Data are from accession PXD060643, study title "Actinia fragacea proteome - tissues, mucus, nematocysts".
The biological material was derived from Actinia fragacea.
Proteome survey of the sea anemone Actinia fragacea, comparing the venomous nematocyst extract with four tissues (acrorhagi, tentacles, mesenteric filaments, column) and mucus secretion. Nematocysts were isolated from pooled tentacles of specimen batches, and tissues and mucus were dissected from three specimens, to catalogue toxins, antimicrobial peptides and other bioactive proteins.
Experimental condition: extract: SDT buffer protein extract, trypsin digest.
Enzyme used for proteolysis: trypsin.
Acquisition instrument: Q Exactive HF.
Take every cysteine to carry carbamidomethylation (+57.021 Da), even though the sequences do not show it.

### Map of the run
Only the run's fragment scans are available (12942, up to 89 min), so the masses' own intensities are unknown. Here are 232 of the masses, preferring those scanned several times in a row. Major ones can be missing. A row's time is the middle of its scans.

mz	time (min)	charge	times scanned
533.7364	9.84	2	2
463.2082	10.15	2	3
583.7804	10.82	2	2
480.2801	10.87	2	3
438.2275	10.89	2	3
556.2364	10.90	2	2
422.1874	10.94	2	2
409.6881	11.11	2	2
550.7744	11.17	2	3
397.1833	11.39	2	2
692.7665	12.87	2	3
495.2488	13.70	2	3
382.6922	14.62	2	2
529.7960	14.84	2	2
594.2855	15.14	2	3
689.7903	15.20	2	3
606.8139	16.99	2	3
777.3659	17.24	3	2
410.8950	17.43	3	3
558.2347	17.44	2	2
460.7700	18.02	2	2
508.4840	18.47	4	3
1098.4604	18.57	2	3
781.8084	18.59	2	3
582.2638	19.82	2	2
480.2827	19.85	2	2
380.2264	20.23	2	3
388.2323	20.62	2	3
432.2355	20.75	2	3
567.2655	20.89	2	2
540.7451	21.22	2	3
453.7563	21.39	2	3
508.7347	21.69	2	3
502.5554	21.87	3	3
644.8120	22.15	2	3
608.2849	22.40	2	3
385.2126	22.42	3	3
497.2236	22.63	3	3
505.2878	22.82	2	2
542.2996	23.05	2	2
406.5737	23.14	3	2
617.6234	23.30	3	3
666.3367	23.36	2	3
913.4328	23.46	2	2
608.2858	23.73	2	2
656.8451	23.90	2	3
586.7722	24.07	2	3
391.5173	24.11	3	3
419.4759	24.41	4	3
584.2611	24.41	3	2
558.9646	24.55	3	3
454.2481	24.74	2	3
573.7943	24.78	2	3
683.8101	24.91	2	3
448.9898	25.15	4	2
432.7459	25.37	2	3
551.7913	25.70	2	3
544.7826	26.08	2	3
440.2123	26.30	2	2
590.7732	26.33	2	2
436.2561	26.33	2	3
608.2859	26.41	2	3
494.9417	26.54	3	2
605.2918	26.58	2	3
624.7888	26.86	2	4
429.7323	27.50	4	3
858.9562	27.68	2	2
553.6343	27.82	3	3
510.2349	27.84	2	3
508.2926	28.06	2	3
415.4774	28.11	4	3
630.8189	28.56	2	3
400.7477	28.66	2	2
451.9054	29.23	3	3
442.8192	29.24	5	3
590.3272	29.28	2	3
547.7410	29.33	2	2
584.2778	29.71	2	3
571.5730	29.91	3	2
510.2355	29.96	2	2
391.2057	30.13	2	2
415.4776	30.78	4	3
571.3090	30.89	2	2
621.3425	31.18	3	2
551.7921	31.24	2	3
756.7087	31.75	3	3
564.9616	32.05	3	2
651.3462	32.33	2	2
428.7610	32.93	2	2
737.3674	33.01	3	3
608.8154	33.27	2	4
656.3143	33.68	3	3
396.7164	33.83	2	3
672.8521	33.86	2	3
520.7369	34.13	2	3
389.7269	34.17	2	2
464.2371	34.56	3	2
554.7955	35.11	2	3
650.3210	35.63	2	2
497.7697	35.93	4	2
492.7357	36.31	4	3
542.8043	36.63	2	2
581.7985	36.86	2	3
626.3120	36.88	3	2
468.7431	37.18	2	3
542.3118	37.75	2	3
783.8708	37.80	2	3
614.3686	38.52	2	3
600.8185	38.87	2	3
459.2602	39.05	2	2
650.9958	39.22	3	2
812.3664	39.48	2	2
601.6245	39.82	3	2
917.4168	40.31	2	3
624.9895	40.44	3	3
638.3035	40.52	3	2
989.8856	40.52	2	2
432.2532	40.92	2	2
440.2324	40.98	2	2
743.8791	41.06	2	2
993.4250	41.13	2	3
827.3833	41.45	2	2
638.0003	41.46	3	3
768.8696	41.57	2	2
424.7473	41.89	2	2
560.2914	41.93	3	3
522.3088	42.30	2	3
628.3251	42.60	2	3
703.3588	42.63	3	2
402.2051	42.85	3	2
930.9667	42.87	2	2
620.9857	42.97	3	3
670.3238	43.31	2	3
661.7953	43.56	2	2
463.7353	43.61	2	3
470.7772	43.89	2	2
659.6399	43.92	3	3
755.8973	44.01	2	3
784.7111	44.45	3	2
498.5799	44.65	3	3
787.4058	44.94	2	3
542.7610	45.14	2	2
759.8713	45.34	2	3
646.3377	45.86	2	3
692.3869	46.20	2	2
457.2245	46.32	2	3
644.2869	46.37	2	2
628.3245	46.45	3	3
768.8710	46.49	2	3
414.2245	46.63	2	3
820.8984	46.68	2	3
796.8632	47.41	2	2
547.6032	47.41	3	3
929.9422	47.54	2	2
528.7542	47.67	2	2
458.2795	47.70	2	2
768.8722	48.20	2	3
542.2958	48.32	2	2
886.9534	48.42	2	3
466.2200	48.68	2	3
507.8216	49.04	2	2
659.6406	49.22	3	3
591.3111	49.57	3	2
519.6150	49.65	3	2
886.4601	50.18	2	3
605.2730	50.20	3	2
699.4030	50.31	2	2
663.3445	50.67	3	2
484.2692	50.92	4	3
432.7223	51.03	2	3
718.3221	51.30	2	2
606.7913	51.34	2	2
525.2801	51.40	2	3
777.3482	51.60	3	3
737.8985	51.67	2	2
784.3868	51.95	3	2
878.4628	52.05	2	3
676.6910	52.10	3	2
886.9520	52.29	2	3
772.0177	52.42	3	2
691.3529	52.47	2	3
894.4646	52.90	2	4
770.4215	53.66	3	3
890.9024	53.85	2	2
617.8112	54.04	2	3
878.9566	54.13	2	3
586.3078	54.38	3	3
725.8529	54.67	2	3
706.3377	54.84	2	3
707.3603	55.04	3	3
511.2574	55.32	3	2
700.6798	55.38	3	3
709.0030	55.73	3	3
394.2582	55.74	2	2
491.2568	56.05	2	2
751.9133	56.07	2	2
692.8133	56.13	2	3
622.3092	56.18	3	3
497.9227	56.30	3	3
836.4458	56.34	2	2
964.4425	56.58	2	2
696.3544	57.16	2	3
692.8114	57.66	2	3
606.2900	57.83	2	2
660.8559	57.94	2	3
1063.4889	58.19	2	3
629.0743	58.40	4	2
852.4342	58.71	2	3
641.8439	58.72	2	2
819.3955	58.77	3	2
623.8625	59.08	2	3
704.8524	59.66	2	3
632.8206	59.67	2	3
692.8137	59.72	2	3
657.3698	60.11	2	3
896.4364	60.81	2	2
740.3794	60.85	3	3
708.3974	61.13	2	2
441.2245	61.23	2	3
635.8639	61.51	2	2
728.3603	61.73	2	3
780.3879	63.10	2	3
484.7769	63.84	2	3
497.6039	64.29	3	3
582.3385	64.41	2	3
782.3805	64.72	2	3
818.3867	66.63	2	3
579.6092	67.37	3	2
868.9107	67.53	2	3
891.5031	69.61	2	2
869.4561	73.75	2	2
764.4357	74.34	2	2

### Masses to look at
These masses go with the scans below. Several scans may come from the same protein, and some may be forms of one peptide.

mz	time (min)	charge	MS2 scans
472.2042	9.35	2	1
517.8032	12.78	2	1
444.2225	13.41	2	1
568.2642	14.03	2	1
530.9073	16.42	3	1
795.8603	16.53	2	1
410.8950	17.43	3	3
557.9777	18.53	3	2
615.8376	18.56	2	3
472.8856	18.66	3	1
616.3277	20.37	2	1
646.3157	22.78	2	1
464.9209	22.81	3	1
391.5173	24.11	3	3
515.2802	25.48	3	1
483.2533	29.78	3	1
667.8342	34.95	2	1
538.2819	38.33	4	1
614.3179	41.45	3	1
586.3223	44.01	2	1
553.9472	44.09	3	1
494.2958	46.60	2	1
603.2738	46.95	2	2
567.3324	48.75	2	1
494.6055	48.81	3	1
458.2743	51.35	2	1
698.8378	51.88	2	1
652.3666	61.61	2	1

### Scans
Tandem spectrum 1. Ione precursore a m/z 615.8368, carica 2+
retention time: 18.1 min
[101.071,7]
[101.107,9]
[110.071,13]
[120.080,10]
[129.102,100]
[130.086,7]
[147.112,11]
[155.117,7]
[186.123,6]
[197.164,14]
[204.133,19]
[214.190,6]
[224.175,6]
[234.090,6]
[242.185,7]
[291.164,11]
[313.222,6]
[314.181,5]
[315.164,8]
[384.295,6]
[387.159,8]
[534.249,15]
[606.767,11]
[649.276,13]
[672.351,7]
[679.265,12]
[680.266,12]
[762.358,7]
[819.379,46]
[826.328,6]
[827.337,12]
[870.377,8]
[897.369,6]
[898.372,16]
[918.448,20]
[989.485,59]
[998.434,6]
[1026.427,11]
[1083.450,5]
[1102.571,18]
Putative IDs:
- KIAVGIDNESGK (0.99)
Fragment assignments:
m/z 101.107: a1
m/z 129.102: y1-H2O
m/z 130.086: y1-NH3
m/z 147.112: y1
m/z 186.123: y2-H2O
m/z 204.133: y2
m/z 214.190: a2
m/z 224.175: b2-H2O
m/z 242.185: b2
m/z 291.164: y3
m/z 313.222: b3
m/z 534.249: y5
m/z 649.276: y6
m/z 762.358: y7
m/z 819.379: y8
m/z 918.448: y9
m/z 989.485: y10
m/z 1102.571: y11
Probably mixed in: RDDYEFAQGK (2+), giving b3 387.159, b5 679.265, b6 826.328, b7 897.369

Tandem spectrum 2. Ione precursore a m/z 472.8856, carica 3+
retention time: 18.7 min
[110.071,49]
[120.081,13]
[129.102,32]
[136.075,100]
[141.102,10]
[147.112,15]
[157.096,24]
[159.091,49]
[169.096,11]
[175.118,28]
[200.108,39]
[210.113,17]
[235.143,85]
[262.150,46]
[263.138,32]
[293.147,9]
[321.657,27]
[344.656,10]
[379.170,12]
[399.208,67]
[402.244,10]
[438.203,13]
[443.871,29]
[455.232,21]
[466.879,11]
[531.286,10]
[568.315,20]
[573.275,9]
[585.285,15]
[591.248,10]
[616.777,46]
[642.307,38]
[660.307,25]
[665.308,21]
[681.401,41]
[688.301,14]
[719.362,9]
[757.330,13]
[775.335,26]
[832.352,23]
Putative IDs:
- SPFRGDN[Deamidated]GWHSR (0.99)
Fragment assignments:
m/z 110.071: H immonium
m/z 120.081: F immonium
m/z 157.096: a2
m/z 159.091: W immonium
m/z 175.118: y1
m/z 200.108: y3++
m/z 262.150: y2
m/z 293.147: y4++
m/z 321.657: y5++
m/z 379.170: y6++
m/z 399.208: y3
m/z 443.871: y11+++
m/z 466.879: prec-H2O+++
m/z 573.275: int(PFRGD)
m/z 585.285: y4
m/z 616.777: y10++
m/z 642.307: y5
m/z 660.307: b6
m/z 665.308: y11++
m/z 688.301: int(PFRGDN[Deamidated])
m/z 757.330: y6
m/z 775.335: b7
m/z 832.352: b8

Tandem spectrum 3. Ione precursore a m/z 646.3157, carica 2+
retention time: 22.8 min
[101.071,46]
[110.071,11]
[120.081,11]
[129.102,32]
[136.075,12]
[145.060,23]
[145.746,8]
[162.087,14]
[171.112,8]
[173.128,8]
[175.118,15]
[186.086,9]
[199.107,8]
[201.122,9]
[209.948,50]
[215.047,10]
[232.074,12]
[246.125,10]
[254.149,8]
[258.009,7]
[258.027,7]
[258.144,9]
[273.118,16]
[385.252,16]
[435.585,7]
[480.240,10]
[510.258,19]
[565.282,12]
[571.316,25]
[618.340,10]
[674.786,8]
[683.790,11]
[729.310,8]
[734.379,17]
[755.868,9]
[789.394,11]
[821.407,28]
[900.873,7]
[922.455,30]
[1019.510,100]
Putative IDs:
- SGQPTSYGEPIR (0.99)
Fragment assignments:
m/z 101.071: Q immonium
m/z 136.075: Y immonium
m/z 145.060: b2
m/z 171.112: int(PT-CO)
m/z 175.118: y1
m/z 186.086: int(GQ)
m/z 199.107: int(PT)
m/z 273.118: b3
m/z 385.252: y3
m/z 510.258: y9++
m/z 565.282: y10-H2O++
m/z 571.316: y5
m/z 734.379: y6
m/z 821.407: y7
m/z 922.455: y8
m/z 1019.510: y9

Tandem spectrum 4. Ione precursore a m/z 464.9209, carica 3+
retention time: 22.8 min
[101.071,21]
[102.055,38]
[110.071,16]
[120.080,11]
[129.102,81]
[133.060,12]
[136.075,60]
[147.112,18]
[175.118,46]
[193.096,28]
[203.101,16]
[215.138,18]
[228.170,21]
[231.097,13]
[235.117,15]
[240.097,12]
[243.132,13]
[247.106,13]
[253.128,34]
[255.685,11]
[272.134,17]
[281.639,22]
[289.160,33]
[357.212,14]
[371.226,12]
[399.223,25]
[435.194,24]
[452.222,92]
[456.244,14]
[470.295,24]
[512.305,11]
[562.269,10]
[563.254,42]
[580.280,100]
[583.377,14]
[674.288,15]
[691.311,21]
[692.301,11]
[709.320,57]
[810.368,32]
Putative IDs:
- VKEILTEQYNR (0.98)
Fragment assignments:
m/z 101.071: Q immonium
m/z 102.055: E immonium
m/z 136.075: Y immonium
m/z 175.118: y1
m/z 203.101: int(TE-CO)
m/z 215.138: int(LT)
m/z 228.170: b2
m/z 231.097: int(TE)
m/z 243.132: int(EI)
m/z 272.134: y2-NH3
m/z 289.160: y2
m/z 357.212: b3
m/z 371.226: int(KEI)
m/z 435.194: y3-NH3
m/z 452.222: y3
m/z 470.295: b4
m/z 562.269: y4-H2O
m/z 563.254: y4-NH3
m/z 580.280: y4
m/z 583.377: b5
m/z 691.311: y5-H2O
m/z 692.301: y5-NH3
m/z 709.320: y5
m/z 810.368: y6

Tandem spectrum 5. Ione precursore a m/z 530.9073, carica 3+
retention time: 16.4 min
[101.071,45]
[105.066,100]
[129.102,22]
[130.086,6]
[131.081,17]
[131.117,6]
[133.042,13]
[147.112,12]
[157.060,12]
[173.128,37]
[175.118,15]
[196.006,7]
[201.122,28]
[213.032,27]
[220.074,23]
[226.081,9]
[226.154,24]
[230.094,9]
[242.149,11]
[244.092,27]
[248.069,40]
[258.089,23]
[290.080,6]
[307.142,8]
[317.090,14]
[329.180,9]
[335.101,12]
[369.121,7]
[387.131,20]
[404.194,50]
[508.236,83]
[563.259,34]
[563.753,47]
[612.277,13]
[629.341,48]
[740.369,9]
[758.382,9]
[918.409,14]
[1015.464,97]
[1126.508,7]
Putative IDs:
- SCSLQPCEPKPCK (0.99)
Fragment assignments:
m/z 101.071: Q immonium
m/z 129.102: y1-H2O
m/z 130.086: y1-NH3
m/z 133.042: C(cam) immonium
m/z 147.112: y1
m/z 173.128: int(SL-CO)
m/z 201.122: int(SL)
m/z 220.074: a2
m/z 226.154: int(PK)
m/z 230.094: int(PC-CO)
m/z 242.149: int(LQ)
m/z 248.069: b2
m/z 258.089: int(PC)
m/z 290.080: int(CE)
m/z 307.142: y2
m/z 317.090: b3-H2O
m/z 329.180: int(SLQ)
m/z 335.101: b3
m/z 369.121: int(PCE-H2O)
m/z 387.131: int(PCE)
m/z 404.194: y3
m/z 508.236: y8++
m/z 563.259: y9-H2O++
m/z 563.753: y9-NH3++
m/z 612.277: int(PCEPK)
m/z 629.341: y5
m/z 740.369: y6-H2O
m/z 758.382: y6
m/z 918.409: y7
m/z 1015.464: y8

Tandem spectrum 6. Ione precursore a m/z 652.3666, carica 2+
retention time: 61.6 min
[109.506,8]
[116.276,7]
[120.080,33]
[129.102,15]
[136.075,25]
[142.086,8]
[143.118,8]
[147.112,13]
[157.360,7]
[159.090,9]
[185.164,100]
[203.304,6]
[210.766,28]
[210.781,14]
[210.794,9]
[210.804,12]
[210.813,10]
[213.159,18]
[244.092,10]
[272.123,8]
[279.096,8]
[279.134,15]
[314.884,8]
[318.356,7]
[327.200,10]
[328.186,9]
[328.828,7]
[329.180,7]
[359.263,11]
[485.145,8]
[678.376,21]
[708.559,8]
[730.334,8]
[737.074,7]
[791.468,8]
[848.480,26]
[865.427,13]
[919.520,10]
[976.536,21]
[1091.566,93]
Putative IDs:
- VIDGAGLGFDVLK (0.99)
Fragment assignments:
m/z 120.080: F immonium
m/z 129.102: y1-H2O
m/z 147.112: y1
m/z 185.164: a2
m/z 213.159: b2
m/z 244.092: int(DGA)
m/z 328.186: b3
m/z 359.263: y3
m/z 678.376: y6
m/z 791.468: y7
m/z 848.480: y8
m/z 919.520: y9
m/z 976.536: y10
m/z 1091.566: y11

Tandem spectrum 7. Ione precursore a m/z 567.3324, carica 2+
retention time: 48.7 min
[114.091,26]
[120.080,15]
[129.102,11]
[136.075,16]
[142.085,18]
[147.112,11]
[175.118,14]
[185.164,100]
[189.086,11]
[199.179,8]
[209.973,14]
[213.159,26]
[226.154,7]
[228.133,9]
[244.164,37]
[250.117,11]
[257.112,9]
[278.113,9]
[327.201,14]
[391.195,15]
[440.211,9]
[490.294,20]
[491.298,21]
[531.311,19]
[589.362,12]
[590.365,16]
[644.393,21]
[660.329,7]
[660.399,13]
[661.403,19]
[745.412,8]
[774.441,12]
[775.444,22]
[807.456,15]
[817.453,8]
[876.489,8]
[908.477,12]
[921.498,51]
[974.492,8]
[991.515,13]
Putative IDs:
- LKFDVSSLPK (0.90)
Fragment assignments:
m/z 120.080: F immonium
m/z 129.102: y1-H2O
m/z 147.112: y1
m/z 226.154: y2-H2O
m/z 244.164: y2
m/z 531.311: y5
m/z 745.412: y7

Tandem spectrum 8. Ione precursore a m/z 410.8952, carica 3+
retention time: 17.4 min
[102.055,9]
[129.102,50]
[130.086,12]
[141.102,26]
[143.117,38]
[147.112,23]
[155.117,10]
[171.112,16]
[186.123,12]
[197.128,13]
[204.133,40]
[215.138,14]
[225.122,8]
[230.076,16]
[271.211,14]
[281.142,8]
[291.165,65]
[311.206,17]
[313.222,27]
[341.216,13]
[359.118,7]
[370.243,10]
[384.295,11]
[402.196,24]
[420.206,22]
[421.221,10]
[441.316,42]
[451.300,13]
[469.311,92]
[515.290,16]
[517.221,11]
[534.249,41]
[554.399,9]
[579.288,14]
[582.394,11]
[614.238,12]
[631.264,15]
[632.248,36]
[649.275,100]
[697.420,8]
Same neutral mass as scan 1, in a different charge state. The peaks in common include scan 1's b3, y1, y2, y3, y5 and y6.
Putative IDs:
- KIAVGIDNESGK (0.98)
Fragment assignments:
m/z 102.055: E immonium
m/z 129.102: y1-H2O
m/z 130.086: y1-NH3
m/z 143.117: int(AV-CO)
m/z 147.112: y1
m/z 171.112: int(AV)
m/z 186.123: y2-H2O
m/z 204.133: y2
m/z 230.076: int(DN)
m/z 291.165: y3
m/z 313.222: b3
m/z 341.216: int(IAVG)
m/z 359.118: int(DNE)
m/z 402.196: y4-H2O
m/z 420.206: y4
m/z 441.316: a5
m/z 451.300: b5-H2O
m/z 469.311: b5
m/z 517.221: y5-NH3
m/z 534.249: y5
m/z 554.399: a6
m/z 582.394: b6
m/z 631.264: y6-H2O
m/z 632.248: y6-NH3
m/z 649.275: y6
m/z 697.420: b7

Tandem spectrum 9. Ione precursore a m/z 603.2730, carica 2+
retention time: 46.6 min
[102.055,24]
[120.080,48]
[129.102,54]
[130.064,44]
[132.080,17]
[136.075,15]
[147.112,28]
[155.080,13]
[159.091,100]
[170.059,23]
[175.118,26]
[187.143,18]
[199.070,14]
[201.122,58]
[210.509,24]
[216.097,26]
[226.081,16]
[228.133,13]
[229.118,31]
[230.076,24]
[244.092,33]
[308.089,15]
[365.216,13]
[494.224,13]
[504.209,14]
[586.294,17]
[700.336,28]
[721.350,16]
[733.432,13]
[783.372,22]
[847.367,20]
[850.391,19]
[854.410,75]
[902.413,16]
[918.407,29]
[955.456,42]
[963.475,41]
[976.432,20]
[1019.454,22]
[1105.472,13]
Putative IDs:
- WTAM[Oxidation]NTYFR (0.99)
Fragment assignments:
m/z 120.080: F immonium
m/z 136.075: Y immonium
m/z 159.091: W immonium
m/z 175.118: y1
m/z 586.294: y4
m/z 700.336: y5
m/z 783.372: y6-CH4SO
m/z 847.367: y6
m/z 854.410: y7-CH4SO
m/z 918.407: y7
m/z 955.456: y8-CH4SO
m/z 1019.454: y8

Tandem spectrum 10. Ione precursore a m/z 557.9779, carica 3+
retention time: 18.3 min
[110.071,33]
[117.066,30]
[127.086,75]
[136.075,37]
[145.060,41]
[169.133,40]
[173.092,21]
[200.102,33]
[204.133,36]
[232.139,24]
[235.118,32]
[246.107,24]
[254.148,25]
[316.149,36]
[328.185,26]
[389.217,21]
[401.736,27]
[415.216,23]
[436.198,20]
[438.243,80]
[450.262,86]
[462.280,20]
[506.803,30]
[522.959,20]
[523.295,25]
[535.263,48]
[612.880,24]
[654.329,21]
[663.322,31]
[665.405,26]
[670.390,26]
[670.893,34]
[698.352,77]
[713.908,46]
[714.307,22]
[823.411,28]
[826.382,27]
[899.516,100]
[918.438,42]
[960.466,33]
Putative IDs:
- SGTSDIVLPHKVPHGK (0.99)
Fragment assignments:
m/z 110.071: H immonium
m/z 117.066: a2
m/z 145.060: b2
m/z 204.133: y2
m/z 235.118: int(PH)
m/z 246.107: b3
m/z 316.149: int(SDI)
m/z 328.185: int(DIV)
m/z 401.736: y7++
m/z 415.216: int(SDIV)
m/z 438.243: y4
m/z 450.262: y8++
m/z 462.280: int(PHKV)
m/z 506.803: y9++
m/z 612.880: y11++
m/z 665.405: y6
m/z 670.390: y12++
m/z 670.893: y12++ iso1
m/z 713.908: y13++
m/z 899.516: y8

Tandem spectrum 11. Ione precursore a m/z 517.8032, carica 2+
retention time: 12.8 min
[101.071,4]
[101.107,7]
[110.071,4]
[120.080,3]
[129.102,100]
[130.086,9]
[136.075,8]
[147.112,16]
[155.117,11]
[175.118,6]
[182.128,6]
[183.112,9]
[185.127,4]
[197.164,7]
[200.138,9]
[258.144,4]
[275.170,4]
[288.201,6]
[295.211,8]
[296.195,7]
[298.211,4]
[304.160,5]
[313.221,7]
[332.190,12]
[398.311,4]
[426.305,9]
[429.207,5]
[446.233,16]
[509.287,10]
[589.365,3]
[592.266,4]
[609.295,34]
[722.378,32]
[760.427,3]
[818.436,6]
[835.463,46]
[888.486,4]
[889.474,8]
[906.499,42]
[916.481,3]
Putative IDs:
- KALLYNGQK (0.99)
Fragment assignments:
m/z 101.071: Q immonium
m/z 101.107: a1
m/z 129.102: y1-H2O
m/z 130.086: y1-NH3
m/z 136.075: Y immonium
m/z 147.112: y1
m/z 182.128: b2-H2O
m/z 183.112: b2-NH3
m/z 185.127: int(AL)
m/z 200.138: b2
m/z 258.144: y2-NH3
m/z 275.170: y2
m/z 295.211: b3-H2O
m/z 296.195: b3-NH3
m/z 298.211: int(ALL)
m/z 313.221: b3
m/z 332.190: y3
m/z 398.311: a4
m/z 426.305: b4
m/z 429.207: y4-NH3
m/z 446.233: y4
m/z 509.287: prec-NH3++
m/z 589.365: b5
m/z 592.266: y5-NH3
m/z 609.295: y5
m/z 722.378: y6
m/z 760.427: b7
m/z 818.436: y7-NH3
m/z 835.463: y7
m/z 888.486: b8
m/z 889.474: y8-NH3
m/z 906.499: y8

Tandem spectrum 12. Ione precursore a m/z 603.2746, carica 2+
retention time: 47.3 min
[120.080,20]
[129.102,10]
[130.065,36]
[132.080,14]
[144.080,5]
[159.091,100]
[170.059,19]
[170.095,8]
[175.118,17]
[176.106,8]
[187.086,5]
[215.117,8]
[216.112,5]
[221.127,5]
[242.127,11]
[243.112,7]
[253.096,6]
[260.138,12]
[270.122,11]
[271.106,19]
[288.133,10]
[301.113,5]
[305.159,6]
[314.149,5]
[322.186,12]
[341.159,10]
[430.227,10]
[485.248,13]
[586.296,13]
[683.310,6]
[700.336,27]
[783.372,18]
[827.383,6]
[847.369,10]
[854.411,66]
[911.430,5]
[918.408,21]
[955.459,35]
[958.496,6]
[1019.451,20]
Same precursor as scan 9. The peaks in common include that scan's y1, y4, y5, y6, y7 and y8.
Putative IDs:
- WTAM[Oxidation]NTYFR (0.99)
Fragment assignments:
m/z 120.080: F immonium
m/z 159.091: W immonium
m/z 175.118: y1
m/z 260.138: a2
m/z 270.122: b2-H2O
m/z 288.133: b2
m/z 305.159: y2-NH3
m/z 322.186: y2
m/z 341.159: b3-H2O
m/z 485.248: y3
m/z 586.296: y4
m/z 683.310: y5-NH3
m/z 700.336: y5
m/z 783.372: y6-CH4SO
m/z 847.369: y6
m/z 854.411: y7-CH4SO
m/z 918.408: y7
m/z 955.459: y8-CH4SO
m/z 1019.451: y8

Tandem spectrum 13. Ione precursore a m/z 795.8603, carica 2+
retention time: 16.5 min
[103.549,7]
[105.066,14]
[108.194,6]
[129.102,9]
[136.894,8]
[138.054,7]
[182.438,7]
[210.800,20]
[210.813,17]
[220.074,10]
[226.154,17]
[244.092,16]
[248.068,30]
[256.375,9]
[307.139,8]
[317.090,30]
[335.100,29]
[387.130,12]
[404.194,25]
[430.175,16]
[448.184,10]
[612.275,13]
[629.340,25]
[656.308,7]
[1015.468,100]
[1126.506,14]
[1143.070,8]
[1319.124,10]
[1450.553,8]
The same neutral mass as scan 5, at another charge and at about the same time. Shared peaks include scan 5's b2, b3, y2, y3, y5 and y8.
Putative IDs:
- SCSLQPCEPKPCK (0.99)
Fragment assignments:
m/z 129.102: y1-H2O
m/z 220.074: a2
m/z 226.154: int(PK)
m/z 248.068: b2
m/z 307.139: y2
m/z 317.090: b3-H2O
m/z 335.100: b3
m/z 387.130: int(PCE)
m/z 404.194: y3
m/z 430.175: b4-H2O
m/z 448.184: b4
m/z 612.275: int(PCEPK)
m/z 629.340: y5
m/z 1015.468: y8

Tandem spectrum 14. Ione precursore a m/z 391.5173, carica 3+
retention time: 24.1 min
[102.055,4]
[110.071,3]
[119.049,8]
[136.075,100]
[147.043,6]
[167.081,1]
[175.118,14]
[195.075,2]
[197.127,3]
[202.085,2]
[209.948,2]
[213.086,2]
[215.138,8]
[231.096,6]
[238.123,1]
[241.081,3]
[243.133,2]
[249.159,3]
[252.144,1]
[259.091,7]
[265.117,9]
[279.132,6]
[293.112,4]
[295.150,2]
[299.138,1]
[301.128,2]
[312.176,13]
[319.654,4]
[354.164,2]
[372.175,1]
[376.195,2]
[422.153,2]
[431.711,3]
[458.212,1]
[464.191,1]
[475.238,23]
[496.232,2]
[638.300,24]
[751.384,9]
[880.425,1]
Putative IDs:
- YEELYYHR (0.99)
Fragment assignments:
m/z 102.055: E immonium
m/z 110.071: H immonium
m/z 136.075: Y immonium
m/z 175.118: y1
m/z 215.138: int(EL-CO)
m/z 231.096: int(EE-CO)
m/z 238.123: y3++
m/z 241.081: int(EE-H2O)
m/z 243.133: int(EL)
m/z 259.091: int(EE)
m/z 265.117: a2
m/z 293.112: b2
m/z 295.150: y2-NH3
m/z 301.128: int(YH)
m/z 312.176: y2
m/z 319.654: y4++
m/z 354.164: int(EEL-H2O)
m/z 372.175: int(EEL)
m/z 376.195: y5++
m/z 422.153: b3
m/z 431.711: y6-H2O++
m/z 458.212: y3-NH3
m/z 464.191: int(YYH)
m/z 475.238: y3
m/z 496.232: y7-H2O++
m/z 638.300: y4
m/z 751.384: y5
m/z 880.425: y6

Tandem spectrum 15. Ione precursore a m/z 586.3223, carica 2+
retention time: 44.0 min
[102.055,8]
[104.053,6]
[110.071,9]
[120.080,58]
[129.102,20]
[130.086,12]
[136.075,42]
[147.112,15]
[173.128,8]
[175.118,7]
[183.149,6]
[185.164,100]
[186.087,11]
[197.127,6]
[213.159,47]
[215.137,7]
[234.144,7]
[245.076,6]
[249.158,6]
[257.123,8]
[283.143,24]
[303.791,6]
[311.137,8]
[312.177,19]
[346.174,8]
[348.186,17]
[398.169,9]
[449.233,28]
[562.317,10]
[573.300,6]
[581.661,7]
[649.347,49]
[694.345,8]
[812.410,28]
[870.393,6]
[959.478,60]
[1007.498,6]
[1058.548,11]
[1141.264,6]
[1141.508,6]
Putative IDs:
- IVFYSITNSK (0.99)
Fragment assignments:
m/z 120.080: F immonium
m/z 129.102: y1-H2O
m/z 130.086: y1-NH3
m/z 136.075: Y immonium
m/z 147.112: y1
m/z 185.164: a2
m/z 197.127: int(IT-H2O)
m/z 213.159: b2
m/z 215.137: int(IT)
m/z 234.144: y2
m/z 283.143: int(FY-CO)
m/z 311.137: int(FY)
m/z 348.186: y3
m/z 398.169: int(FYS)
m/z 449.233: y4
m/z 562.317: y5
m/z 649.347: y6
m/z 812.410: y7
m/z 959.478: y8
m/z 1058.548: y9

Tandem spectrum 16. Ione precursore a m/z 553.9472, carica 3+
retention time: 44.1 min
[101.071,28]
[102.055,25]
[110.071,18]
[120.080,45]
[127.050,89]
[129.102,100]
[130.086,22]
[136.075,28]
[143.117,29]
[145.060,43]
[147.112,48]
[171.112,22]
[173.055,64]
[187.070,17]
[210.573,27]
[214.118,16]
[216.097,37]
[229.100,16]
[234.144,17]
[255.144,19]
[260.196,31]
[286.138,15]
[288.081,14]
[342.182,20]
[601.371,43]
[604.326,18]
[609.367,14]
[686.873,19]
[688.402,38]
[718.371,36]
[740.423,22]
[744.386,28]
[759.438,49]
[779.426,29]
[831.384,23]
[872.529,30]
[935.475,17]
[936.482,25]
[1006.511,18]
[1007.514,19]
Putative IDs:
- GDDGEADKLASPMLLK (0.99)
Fragment assignments:
m/z 102.055: E immonium
m/z 129.102: y1-H2O
m/z 130.086: y1-NH3
m/z 145.060: a2
m/z 147.112: y1
m/z 173.055: b2
m/z 260.196: y2
m/z 288.081: b3
m/z 342.182: int(PML)
m/z 601.371: y5
m/z 686.873: y13++
m/z 688.402: y6
m/z 744.386: y14++
m/z 759.438: y7
m/z 872.529: y8

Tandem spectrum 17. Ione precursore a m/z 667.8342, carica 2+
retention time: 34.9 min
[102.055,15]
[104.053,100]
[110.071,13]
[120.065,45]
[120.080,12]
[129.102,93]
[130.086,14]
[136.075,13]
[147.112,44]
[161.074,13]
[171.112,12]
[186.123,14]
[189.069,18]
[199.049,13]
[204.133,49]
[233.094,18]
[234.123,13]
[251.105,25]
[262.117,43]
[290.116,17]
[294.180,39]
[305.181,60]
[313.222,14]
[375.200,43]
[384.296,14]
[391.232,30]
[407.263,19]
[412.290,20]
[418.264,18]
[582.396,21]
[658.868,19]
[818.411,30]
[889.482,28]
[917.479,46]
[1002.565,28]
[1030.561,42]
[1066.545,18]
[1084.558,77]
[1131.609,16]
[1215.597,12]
Putative IDs:
- KIAVGIDNESGMT (0.90)
Fragment assignments:
m/z 102.055: y1-H2O
m/z 104.053: M immonium
m/z 120.065: y1
m/z 233.094: y2-H2O
m/z 251.105: y2
m/z 290.116: y3-H2O
m/z 313.222: b3
m/z 384.296: a4
m/z 412.290: b4
m/z 582.396: b6
m/z 1066.545: b11-H2O
m/z 1084.558: b11
m/z 1215.597: b12

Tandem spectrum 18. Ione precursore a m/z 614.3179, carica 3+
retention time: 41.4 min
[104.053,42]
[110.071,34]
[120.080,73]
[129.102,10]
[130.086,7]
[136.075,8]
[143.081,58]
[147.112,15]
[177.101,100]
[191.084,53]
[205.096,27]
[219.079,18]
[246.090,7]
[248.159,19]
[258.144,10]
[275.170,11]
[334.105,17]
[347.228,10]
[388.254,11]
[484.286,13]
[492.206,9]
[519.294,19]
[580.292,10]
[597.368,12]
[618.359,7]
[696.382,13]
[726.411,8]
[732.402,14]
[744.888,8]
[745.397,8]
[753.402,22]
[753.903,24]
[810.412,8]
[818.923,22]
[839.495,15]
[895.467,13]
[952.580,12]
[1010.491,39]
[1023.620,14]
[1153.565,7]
Putative IDs:
- GFMNSSGHAILEIHVTK (0.99)
Fragment assignments:
m/z 104.053: M immonium
m/z 110.071: H immonium
m/z 120.080: F immonium
m/z 129.102: y1-H2O
m/z 130.086: y1-NH3
m/z 147.112: y1
m/z 177.101: a2
m/z 205.096: b2
m/z 246.090: int(MN)
m/z 248.159: y2
m/z 347.228: y3
m/z 484.286: y4
m/z 597.368: y5
m/z 696.382: y13++
m/z 726.411: y6
m/z 744.888: y14-NH3++
m/z 753.402: y14++
m/z 753.903: y14++ iso1
m/z 810.412: y15-NH3++
m/z 818.923: y15++
m/z 839.495: y7
m/z 952.580: y8
m/z 1023.620: y9
Probably mixed in: SMDYNVMLQK (2+), giving b2 219.079, y2 275.170, b3 334.105, y3 388.254, y4 519.294, y5 618.359, y6 732.402, y7 895.467, y8 1010.491

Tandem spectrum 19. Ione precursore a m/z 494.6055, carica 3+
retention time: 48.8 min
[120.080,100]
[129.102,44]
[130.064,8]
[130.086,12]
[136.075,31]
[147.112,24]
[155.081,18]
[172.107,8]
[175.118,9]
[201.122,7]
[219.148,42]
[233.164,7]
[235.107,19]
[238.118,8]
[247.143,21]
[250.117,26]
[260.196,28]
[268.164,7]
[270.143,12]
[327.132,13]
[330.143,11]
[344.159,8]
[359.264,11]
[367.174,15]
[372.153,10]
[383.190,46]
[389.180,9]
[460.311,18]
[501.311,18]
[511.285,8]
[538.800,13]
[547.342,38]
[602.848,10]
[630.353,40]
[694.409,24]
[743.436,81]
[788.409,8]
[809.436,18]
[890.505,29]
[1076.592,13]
Putative IDs:
- NYKPGLDFSTVLK (0.99)
Fragment assignments:
m/z 120.080: F immonium
m/z 129.102: y1-H2O
m/z 130.086: y1-NH3
m/z 136.075: Y immonium
m/z 147.112: y1
m/z 155.081: int(PG)
m/z 201.122: int(TV)
m/z 235.107: int(FS)
m/z 250.117: a2
m/z 260.196: y2
m/z 268.164: int(PGL)
m/z 359.264: y3
m/z 383.190: int(PGLD)
m/z 389.180: b3-NH3
m/z 460.311: y4
m/z 538.800: y10++
m/z 547.342: y5
m/z 602.848: y11++
m/z 694.409: y6
m/z 809.436: y7
m/z 1076.592: y10

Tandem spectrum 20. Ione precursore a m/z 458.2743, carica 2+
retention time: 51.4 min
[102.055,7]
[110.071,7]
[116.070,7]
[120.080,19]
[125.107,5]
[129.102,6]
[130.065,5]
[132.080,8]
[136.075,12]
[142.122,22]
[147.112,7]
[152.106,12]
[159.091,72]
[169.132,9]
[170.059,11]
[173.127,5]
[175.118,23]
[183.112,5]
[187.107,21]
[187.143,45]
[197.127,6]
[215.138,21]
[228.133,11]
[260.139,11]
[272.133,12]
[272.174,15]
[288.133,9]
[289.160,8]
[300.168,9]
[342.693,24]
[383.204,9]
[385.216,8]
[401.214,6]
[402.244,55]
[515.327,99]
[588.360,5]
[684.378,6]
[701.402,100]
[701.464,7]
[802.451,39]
Putative IDs:
- LTWLLNR (0.99)
Fragment assignments:
m/z 159.091: W immonium
m/z 175.118: y1
m/z 187.143: a2
m/z 197.127: b2-H2O
m/z 215.138: b2
m/z 228.133: int(LN)
m/z 260.139: int(TW-CO)
m/z 272.133: y2-NH3
m/z 272.174: int(WL-CO)
m/z 288.133: int(TW)
m/z 289.160: y2
m/z 300.168: int(WL)
m/z 342.693: y5-NH3++
m/z 383.204: b3-H2O
m/z 385.216: y3-NH3
m/z 401.214: b3
m/z 402.244: y3
m/z 515.327: y4
m/z 684.378: y5-NH3
m/z 701.402: y5
m/z 802.451: y6

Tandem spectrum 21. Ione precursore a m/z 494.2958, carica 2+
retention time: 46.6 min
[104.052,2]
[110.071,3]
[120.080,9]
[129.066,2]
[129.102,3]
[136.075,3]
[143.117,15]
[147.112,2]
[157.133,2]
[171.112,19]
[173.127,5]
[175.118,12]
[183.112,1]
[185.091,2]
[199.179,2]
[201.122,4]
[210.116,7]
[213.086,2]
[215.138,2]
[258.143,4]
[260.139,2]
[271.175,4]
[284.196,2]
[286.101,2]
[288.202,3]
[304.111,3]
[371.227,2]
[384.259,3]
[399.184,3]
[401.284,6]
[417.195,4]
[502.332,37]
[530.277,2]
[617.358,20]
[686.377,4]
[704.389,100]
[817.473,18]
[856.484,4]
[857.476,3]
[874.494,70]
Putative IDs:
- LGISDTLIR (0.99)
Fragment assignments:
m/z 143.117: a2
m/z 171.112: b2
m/z 173.127: int(IS-CO)
m/z 175.118: y1
m/z 183.112: int(IS-H2O)
m/z 201.122: int(IS)
m/z 215.138: int(TL)
m/z 258.143: int(GIS)
m/z 271.175: y2-NH3
m/z 284.196: b3
m/z 286.101: int(SDT-H2O)
m/z 288.202: y2
m/z 304.111: int(SDT)
m/z 371.227: b4
m/z 384.259: y3-NH3
m/z 401.284: y3
m/z 417.195: int(ISDT)
m/z 502.332: y4
m/z 617.358: y5
m/z 686.377: y6-H2O
m/z 704.389: y6
m/z 817.473: y7
m/z 856.484: y8-H2O
m/z 874.494: y8

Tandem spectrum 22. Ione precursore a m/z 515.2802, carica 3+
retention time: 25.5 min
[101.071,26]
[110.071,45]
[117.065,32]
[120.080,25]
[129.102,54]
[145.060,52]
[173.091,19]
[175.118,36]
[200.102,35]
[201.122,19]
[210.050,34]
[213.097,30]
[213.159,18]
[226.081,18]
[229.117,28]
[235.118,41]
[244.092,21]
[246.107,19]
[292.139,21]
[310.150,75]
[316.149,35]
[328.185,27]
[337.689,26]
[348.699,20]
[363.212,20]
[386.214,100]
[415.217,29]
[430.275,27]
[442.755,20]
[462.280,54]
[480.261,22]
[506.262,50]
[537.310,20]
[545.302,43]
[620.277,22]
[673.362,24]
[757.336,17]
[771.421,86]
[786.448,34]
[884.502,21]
Against scan 10, this peptide measures about 128.09 Da lighter. Recurring here: scan 10's b2 and b3. Shifted by that mass, divided by the ion's charge: that scan's y4 to 310.150 (y3 here), y6 to 537.310 (y5 here), y7++ to 337.689 (y6++ here), y8 to 771.421 (y7 here), y8++ to 386.214 (y7++ here).
Putative IDs:
- SGTSDIVLPHKVPHG (0.99)
Fragment assignments:
m/z 110.071: H immonium
m/z 117.065: a2
m/z 145.060: b2
m/z 213.097: y2
m/z 246.107: b3
m/z 292.139: y3-H2O
m/z 310.150: y3
m/z 316.149: int(SDI)
m/z 328.185: int(DIV)
m/z 337.689: y6++
m/z 363.212: int(PHK)
m/z 386.214: y7++
m/z 415.217: int(SDIV)
m/z 442.755: y8++
m/z 462.280: int(PHKV)
m/z 537.310: y5
m/z 771.421: y7
m/z 884.502: y8

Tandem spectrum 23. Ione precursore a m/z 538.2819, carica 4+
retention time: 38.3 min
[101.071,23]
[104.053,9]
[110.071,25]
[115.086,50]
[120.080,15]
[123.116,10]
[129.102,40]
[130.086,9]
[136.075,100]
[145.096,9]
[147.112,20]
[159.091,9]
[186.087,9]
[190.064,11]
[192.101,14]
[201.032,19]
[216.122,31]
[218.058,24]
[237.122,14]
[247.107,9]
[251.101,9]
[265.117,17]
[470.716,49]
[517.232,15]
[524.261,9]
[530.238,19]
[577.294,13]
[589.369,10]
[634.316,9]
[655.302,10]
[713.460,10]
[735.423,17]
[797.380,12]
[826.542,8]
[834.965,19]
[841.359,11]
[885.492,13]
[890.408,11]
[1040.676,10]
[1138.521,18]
Putative IDs:
- GCYTAQYEHTILLRPTVK (0.99)
Fragment assignments:
m/z 101.071: Q immonium
m/z 110.071: H immonium
m/z 129.102: y1-H2O
m/z 130.086: y1-NH3
m/z 136.075: Y immonium
m/z 147.112: y1
m/z 190.064: a2
m/z 218.058: b2
m/z 589.369: y10++
m/z 713.460: y6
m/z 735.423: y12++
m/z 826.542: y7
m/z 834.965: y14++
m/z 885.492: y15++
m/z 1040.676: y9

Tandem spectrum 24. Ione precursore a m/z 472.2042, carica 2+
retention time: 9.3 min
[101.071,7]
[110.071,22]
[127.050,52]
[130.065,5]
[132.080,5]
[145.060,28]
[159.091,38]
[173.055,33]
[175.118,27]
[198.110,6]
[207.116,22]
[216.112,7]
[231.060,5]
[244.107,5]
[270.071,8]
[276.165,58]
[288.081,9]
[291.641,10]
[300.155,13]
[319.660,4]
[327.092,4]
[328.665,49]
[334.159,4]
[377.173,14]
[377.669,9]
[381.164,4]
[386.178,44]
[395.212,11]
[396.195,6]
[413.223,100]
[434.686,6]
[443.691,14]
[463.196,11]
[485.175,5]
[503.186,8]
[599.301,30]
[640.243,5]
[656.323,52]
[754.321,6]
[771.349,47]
Putative IDs:
- GDN[Deamidated]GWHTR (0.99)
Fragment assignments:
m/z 110.071: H immonium
m/z 145.060: a2
m/z 159.091: W immonium
m/z 173.055: b2
m/z 175.118: y1
m/z 216.112: int(GW-CO)
m/z 231.060: int(DN[Deamidated])
m/z 244.107: int(GW)
m/z 270.071: b3-H2O
m/z 276.165: y2
m/z 288.081: b3
m/z 291.641: y4-NH3++
m/z 300.155: y4++
m/z 319.660: y5-H2O++
m/z 327.092: b4-H2O
m/z 328.665: y5++
m/z 377.173: y6-H2O++
m/z 377.669: y6-NH3++
m/z 381.164: int(GWH)
m/z 386.178: y6++
m/z 395.212: y3-H2O
m/z 396.195: y3-NH3
m/z 413.223: y3
m/z 434.686: y7-H2O++
m/z 443.691: y7++
m/z 463.196: prec-H2O++
m/z 599.301: y4
m/z 656.323: y5
m/z 754.321: y6-NH3
m/z 771.349: y6

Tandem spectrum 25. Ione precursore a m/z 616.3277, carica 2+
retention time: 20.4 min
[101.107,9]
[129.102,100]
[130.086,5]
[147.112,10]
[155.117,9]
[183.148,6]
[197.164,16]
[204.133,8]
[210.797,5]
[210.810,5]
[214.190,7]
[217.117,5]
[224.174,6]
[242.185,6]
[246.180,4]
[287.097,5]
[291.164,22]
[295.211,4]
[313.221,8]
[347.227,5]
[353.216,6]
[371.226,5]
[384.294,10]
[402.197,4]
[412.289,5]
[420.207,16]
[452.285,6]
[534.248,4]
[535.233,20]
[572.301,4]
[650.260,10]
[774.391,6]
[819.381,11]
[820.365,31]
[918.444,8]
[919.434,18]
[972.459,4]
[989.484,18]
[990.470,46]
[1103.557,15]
Relative to scan 8, this peptide measures about 0.98 Da heavier. The peaks in common include scan 8's b3, y1, y2, y3 and y4. Moved by the same mass: scan 8's y5 to 535.233, y6 to 650.260.
Putative IDs:
- KIAVGIDN[Deamidated]ESGK (0.99)
Fragment assignments:
m/z 101.107: a1
m/z 129.102: y1-H2O
m/z 130.086: y1-NH3
m/z 147.112: y1
m/z 204.133: y2
m/z 214.190: a2
m/z 224.174: b2-H2O
m/z 242.185: b2
m/z 291.164: y3
m/z 295.211: b3-H2O
m/z 313.221: b3
m/z 384.294: a4
m/z 402.197: y4-H2O
m/z 412.289: b4
m/z 420.207: y4
m/z 452.285: b5-NH3
m/z 535.233: y5
m/z 650.260: y6
m/z 820.365: y8
m/z 919.434: y9
m/z 972.459: y10-H2O
m/z 990.470: y10
m/z 1103.557: y11

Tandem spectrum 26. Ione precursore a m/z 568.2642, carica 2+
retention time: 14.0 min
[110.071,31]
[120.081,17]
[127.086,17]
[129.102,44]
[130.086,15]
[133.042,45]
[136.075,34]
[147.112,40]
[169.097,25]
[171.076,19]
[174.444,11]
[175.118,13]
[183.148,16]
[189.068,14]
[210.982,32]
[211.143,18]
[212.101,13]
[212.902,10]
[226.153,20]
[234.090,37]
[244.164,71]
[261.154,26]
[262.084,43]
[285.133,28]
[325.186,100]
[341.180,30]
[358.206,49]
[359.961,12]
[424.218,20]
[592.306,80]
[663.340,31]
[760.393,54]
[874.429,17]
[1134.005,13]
Putative IDs:
- CTNPAPAYGGK (0.99)
Fragment assignments:
m/z 129.102: y1-H2O
m/z 130.086: y1-NH3
m/z 133.042: a1
m/z 136.075: Y immonium
m/z 147.112: y1
m/z 169.097: int(PA)
m/z 212.101: int(NP)
m/z 234.090: a2
m/z 261.154: y3
m/z 262.084: b2
m/z 424.218: y4
m/z 592.306: y6
m/z 663.340: y7
m/z 760.393: y8
m/z 874.429: y9

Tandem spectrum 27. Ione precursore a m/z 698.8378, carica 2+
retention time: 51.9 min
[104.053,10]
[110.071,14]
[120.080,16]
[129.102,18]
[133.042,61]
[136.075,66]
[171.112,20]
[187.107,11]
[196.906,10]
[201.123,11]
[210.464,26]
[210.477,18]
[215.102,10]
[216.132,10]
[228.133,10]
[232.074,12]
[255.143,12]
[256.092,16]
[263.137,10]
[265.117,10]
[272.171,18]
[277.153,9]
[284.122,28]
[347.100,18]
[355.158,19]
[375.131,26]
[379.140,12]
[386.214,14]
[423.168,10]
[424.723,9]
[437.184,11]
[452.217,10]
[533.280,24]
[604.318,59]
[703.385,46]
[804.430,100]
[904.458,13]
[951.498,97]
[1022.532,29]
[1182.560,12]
Putative IDs:
- VDCAFTVAFNPR (0.99)
Fragment assignments:
m/z 120.080: F immonium
m/z 133.042: C(cam) immonium
m/z 171.112: int(VA)
m/z 187.107: a2
m/z 201.123: int(TV)
m/z 215.102: b2
m/z 232.074: int(CA)
m/z 255.143: y2-NH3
m/z 272.171: y2
m/z 347.100: int(DCA)
m/z 375.131: b3
m/z 379.140: int(CAF)
m/z 386.214: y3
m/z 533.280: y4
m/z 604.318: y5
m/z 703.385: y6
m/z 804.430: y7
m/z 951.498: y8
m/z 1022.532: y9
m/z 1182.560: y10

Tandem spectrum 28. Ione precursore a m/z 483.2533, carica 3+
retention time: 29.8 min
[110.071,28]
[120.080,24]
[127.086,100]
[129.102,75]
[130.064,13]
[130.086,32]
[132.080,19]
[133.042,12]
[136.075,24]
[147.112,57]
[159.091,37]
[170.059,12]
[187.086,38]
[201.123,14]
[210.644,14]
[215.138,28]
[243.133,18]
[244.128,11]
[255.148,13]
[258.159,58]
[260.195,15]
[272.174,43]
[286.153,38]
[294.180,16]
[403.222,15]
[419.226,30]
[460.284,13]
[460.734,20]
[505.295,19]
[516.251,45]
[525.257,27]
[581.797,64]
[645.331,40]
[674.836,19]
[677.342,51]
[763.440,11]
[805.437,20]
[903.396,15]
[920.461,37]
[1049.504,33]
Putative IDs:
- VWIEDKGDSSALK (0.99)
Fragment assignments:
m/z 129.102: y1-H2O
m/z 130.086: y1-NH3
m/z 147.112: y1
m/z 159.091: W immonium
m/z 201.123: y4-NH3++
m/z 215.138: int(IE-CO)
m/z 243.133: int(IE)
m/z 244.128: int(DK)
m/z 258.159: a2
m/z 260.195: y2
m/z 286.153: b2
m/z 403.222: y8++
m/z 460.734: y9++
m/z 505.295: y5
m/z 516.251: y10-H2O++
m/z 525.257: y10++
m/z 581.797: y11++
m/z 674.836: y12++
m/z 677.342: y7
m/z 805.437: y8
m/z 920.461: y9
m/z 1049.504: y10

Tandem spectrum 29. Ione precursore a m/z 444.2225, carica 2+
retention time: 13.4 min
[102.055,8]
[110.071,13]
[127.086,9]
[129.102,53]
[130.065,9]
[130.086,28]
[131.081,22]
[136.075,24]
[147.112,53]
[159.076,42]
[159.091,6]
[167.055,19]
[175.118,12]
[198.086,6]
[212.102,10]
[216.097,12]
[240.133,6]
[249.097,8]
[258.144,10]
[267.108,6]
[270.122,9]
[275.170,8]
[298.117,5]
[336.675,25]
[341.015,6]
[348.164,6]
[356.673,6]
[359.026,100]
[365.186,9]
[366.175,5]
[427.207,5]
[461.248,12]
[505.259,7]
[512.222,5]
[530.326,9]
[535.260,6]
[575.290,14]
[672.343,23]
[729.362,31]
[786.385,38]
Putative IDs:
- TGGPNWQK (0.99)
Fragment assignments:
m/z 129.102: y1-H2O
m/z 130.086: y1-NH3
m/z 131.081: a2
m/z 147.112: y1
m/z 159.076: b2
m/z 159.091: W immonium
m/z 198.086: b3-H2O
m/z 212.102: int(PN)
m/z 216.097: b3
m/z 258.144: y2-NH3
m/z 275.170: y2
m/z 336.675: y5++
m/z 356.673: y6-NH3++
m/z 365.186: y6++
m/z 461.248: y3
m/z 575.290: y4
m/z 672.343: y5
m/z 729.362: y6
m/z 786.385: y7

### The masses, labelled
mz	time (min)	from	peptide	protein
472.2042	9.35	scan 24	GDN[Deamidated]GWHTR	a variant or close relative of DELTA-actitoxin-Afr1a (B9W5G6)
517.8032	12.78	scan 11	KALLYNGQK	DELTA-actitoxin-Afr1a (B9W5G6)
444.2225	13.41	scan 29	TGGPNWQK	Phosphatidylinositol-binding clathrin assembly protein LAP-like (A0A6P8HNZ9)
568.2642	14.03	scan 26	CTNPAPAYGGK	Coadhesin-like (A0A6P8HJ95)
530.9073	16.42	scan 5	SCSLQPCEPKPCK	Coadhesin-like (A0A6P8HJ95)
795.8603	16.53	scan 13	SCSLQPCEPKPCK	Coadhesin-like (A0A6P8HJ95)
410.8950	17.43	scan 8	KIAVGIDNESGK	DELTA-actitoxin-Afr1a (B9W5G6)
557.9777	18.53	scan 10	SGTSDIVLPHKVPHGK	a variant or close relative of DELTA-actitoxin-Afr1a (B9W5G6)
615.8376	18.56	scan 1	KIAVGIDNESGK	DELTA-actitoxin-Afr1a (B9W5G6)
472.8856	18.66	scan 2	SPFRGDN[Deamidated]GWHSR	DELTA-actitoxin-Afr1a (B9W5G6)
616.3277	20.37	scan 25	KIAVGIDN[Deamidated]ESGK	DELTA-actitoxin-Afr1a (B9W5G6)
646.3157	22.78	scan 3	SGQPTSYGEPIR	Sorbin and SH3 domain-containing protein 1 homolog isoform X1 (A0A6P8IXZ5)
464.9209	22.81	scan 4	VKEILTEQYNR	Protein/nucleic acid deglycase DJ-1-like (A0A6P8J3W3)
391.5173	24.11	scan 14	YEELYYHR	DELTA-actitoxin-Afr1a (B9W5G6)
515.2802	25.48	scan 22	SGTSDIVLPHKVPHG	a variant or close relative of DELTA-actitoxin-Afr1a (B9W5G6)
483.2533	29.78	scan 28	VWIEDKGDSSALK	Coadhesin-like (A0A6P8HJ95)
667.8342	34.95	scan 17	KIAVGIDNESGMT	a variant or close relative of DELTA-actitoxin-Afr1a (B9W5G6)
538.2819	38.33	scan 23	GCYTAQYEHTILLRPTVK	Methionine aminopeptidase 2 (A0A6P8ICC5)
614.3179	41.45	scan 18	GFMNSSGHAILEIHVTK	DELTA-actitoxin-Afr1a (B9W5G6)
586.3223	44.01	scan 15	IVFYSITNSK	CD109 antigen (A0A6P8I7L3)
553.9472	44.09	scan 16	GDDGEADKLASPMLLK	Protein/nucleic acid deglycase DJ-1-like (A0A6P8J3W3)
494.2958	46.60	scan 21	LGISDTLIR	cystathionine gamma-lyase (A0A6P8HG42)
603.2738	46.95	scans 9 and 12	WTAM[Oxidation]NTYFR	DELTA-actitoxin-Afr1a (B9W5G6)
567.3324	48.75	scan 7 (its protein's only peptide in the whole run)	LKFDVSSLPK	Bone morphogenetic protein 2-like (A0A6P8IJT4) (rests on one peptide)
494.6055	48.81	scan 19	NYKPGLDFSTVLK	CD109 antigen (A0A6P8I7L3)
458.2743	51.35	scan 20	LTWLLNR	Asparagine--tRNA ligase, cytoplasmic (A0A6P8HQ84)
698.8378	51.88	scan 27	VDCAFTVAFNPR	Methionine aminopeptidase 2 (A0A6P8ICC5)
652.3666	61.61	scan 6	VIDGAGLGFDVLK	DELTA-actitoxin-Afr1a (B9W5G6)

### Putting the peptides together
- Scans 1, 2, 6, 8, 9, 10, 11, 12, 14, 17, 18, 22, 24 and 25: 11 peptides of DELTA-actitoxin-Afr1a (B9W5G6, Actinia fragacea) or of its close relatives.
- Scans 4 and 16: 2 peptides of Protein/nucleic acid deglycase DJ-1-like (LOC116308103, A0A6P8J3W3, Actinia tenebrosa). These scans cover residues 90-100 and 173-188 of its 188 residues.
- Scans 5, 13, 26 and 28: 3 peptides of Coadhesin-like (LOC116291854, A0A6P8HJ95, Actinia tenebrosa). These scans cover residues 299-309, 572-584 and 594-606 of its 611 residues.
- Scans 15 and 19: 2 peptides of CD109 antigen (LOC116299474, A0A6P8I7L3, Actinia tenebrosa). These scans cover residues 355-367 and 524-533 of its 1492 residues.
- Scans 23 and 27: 2 peptides of Methionine aminopeptidase 2 (LOC116300448, A0A6P8ICC5, Actinia tenebrosa). These scans cover residues 272-283 and 463-480 of its 489 residues.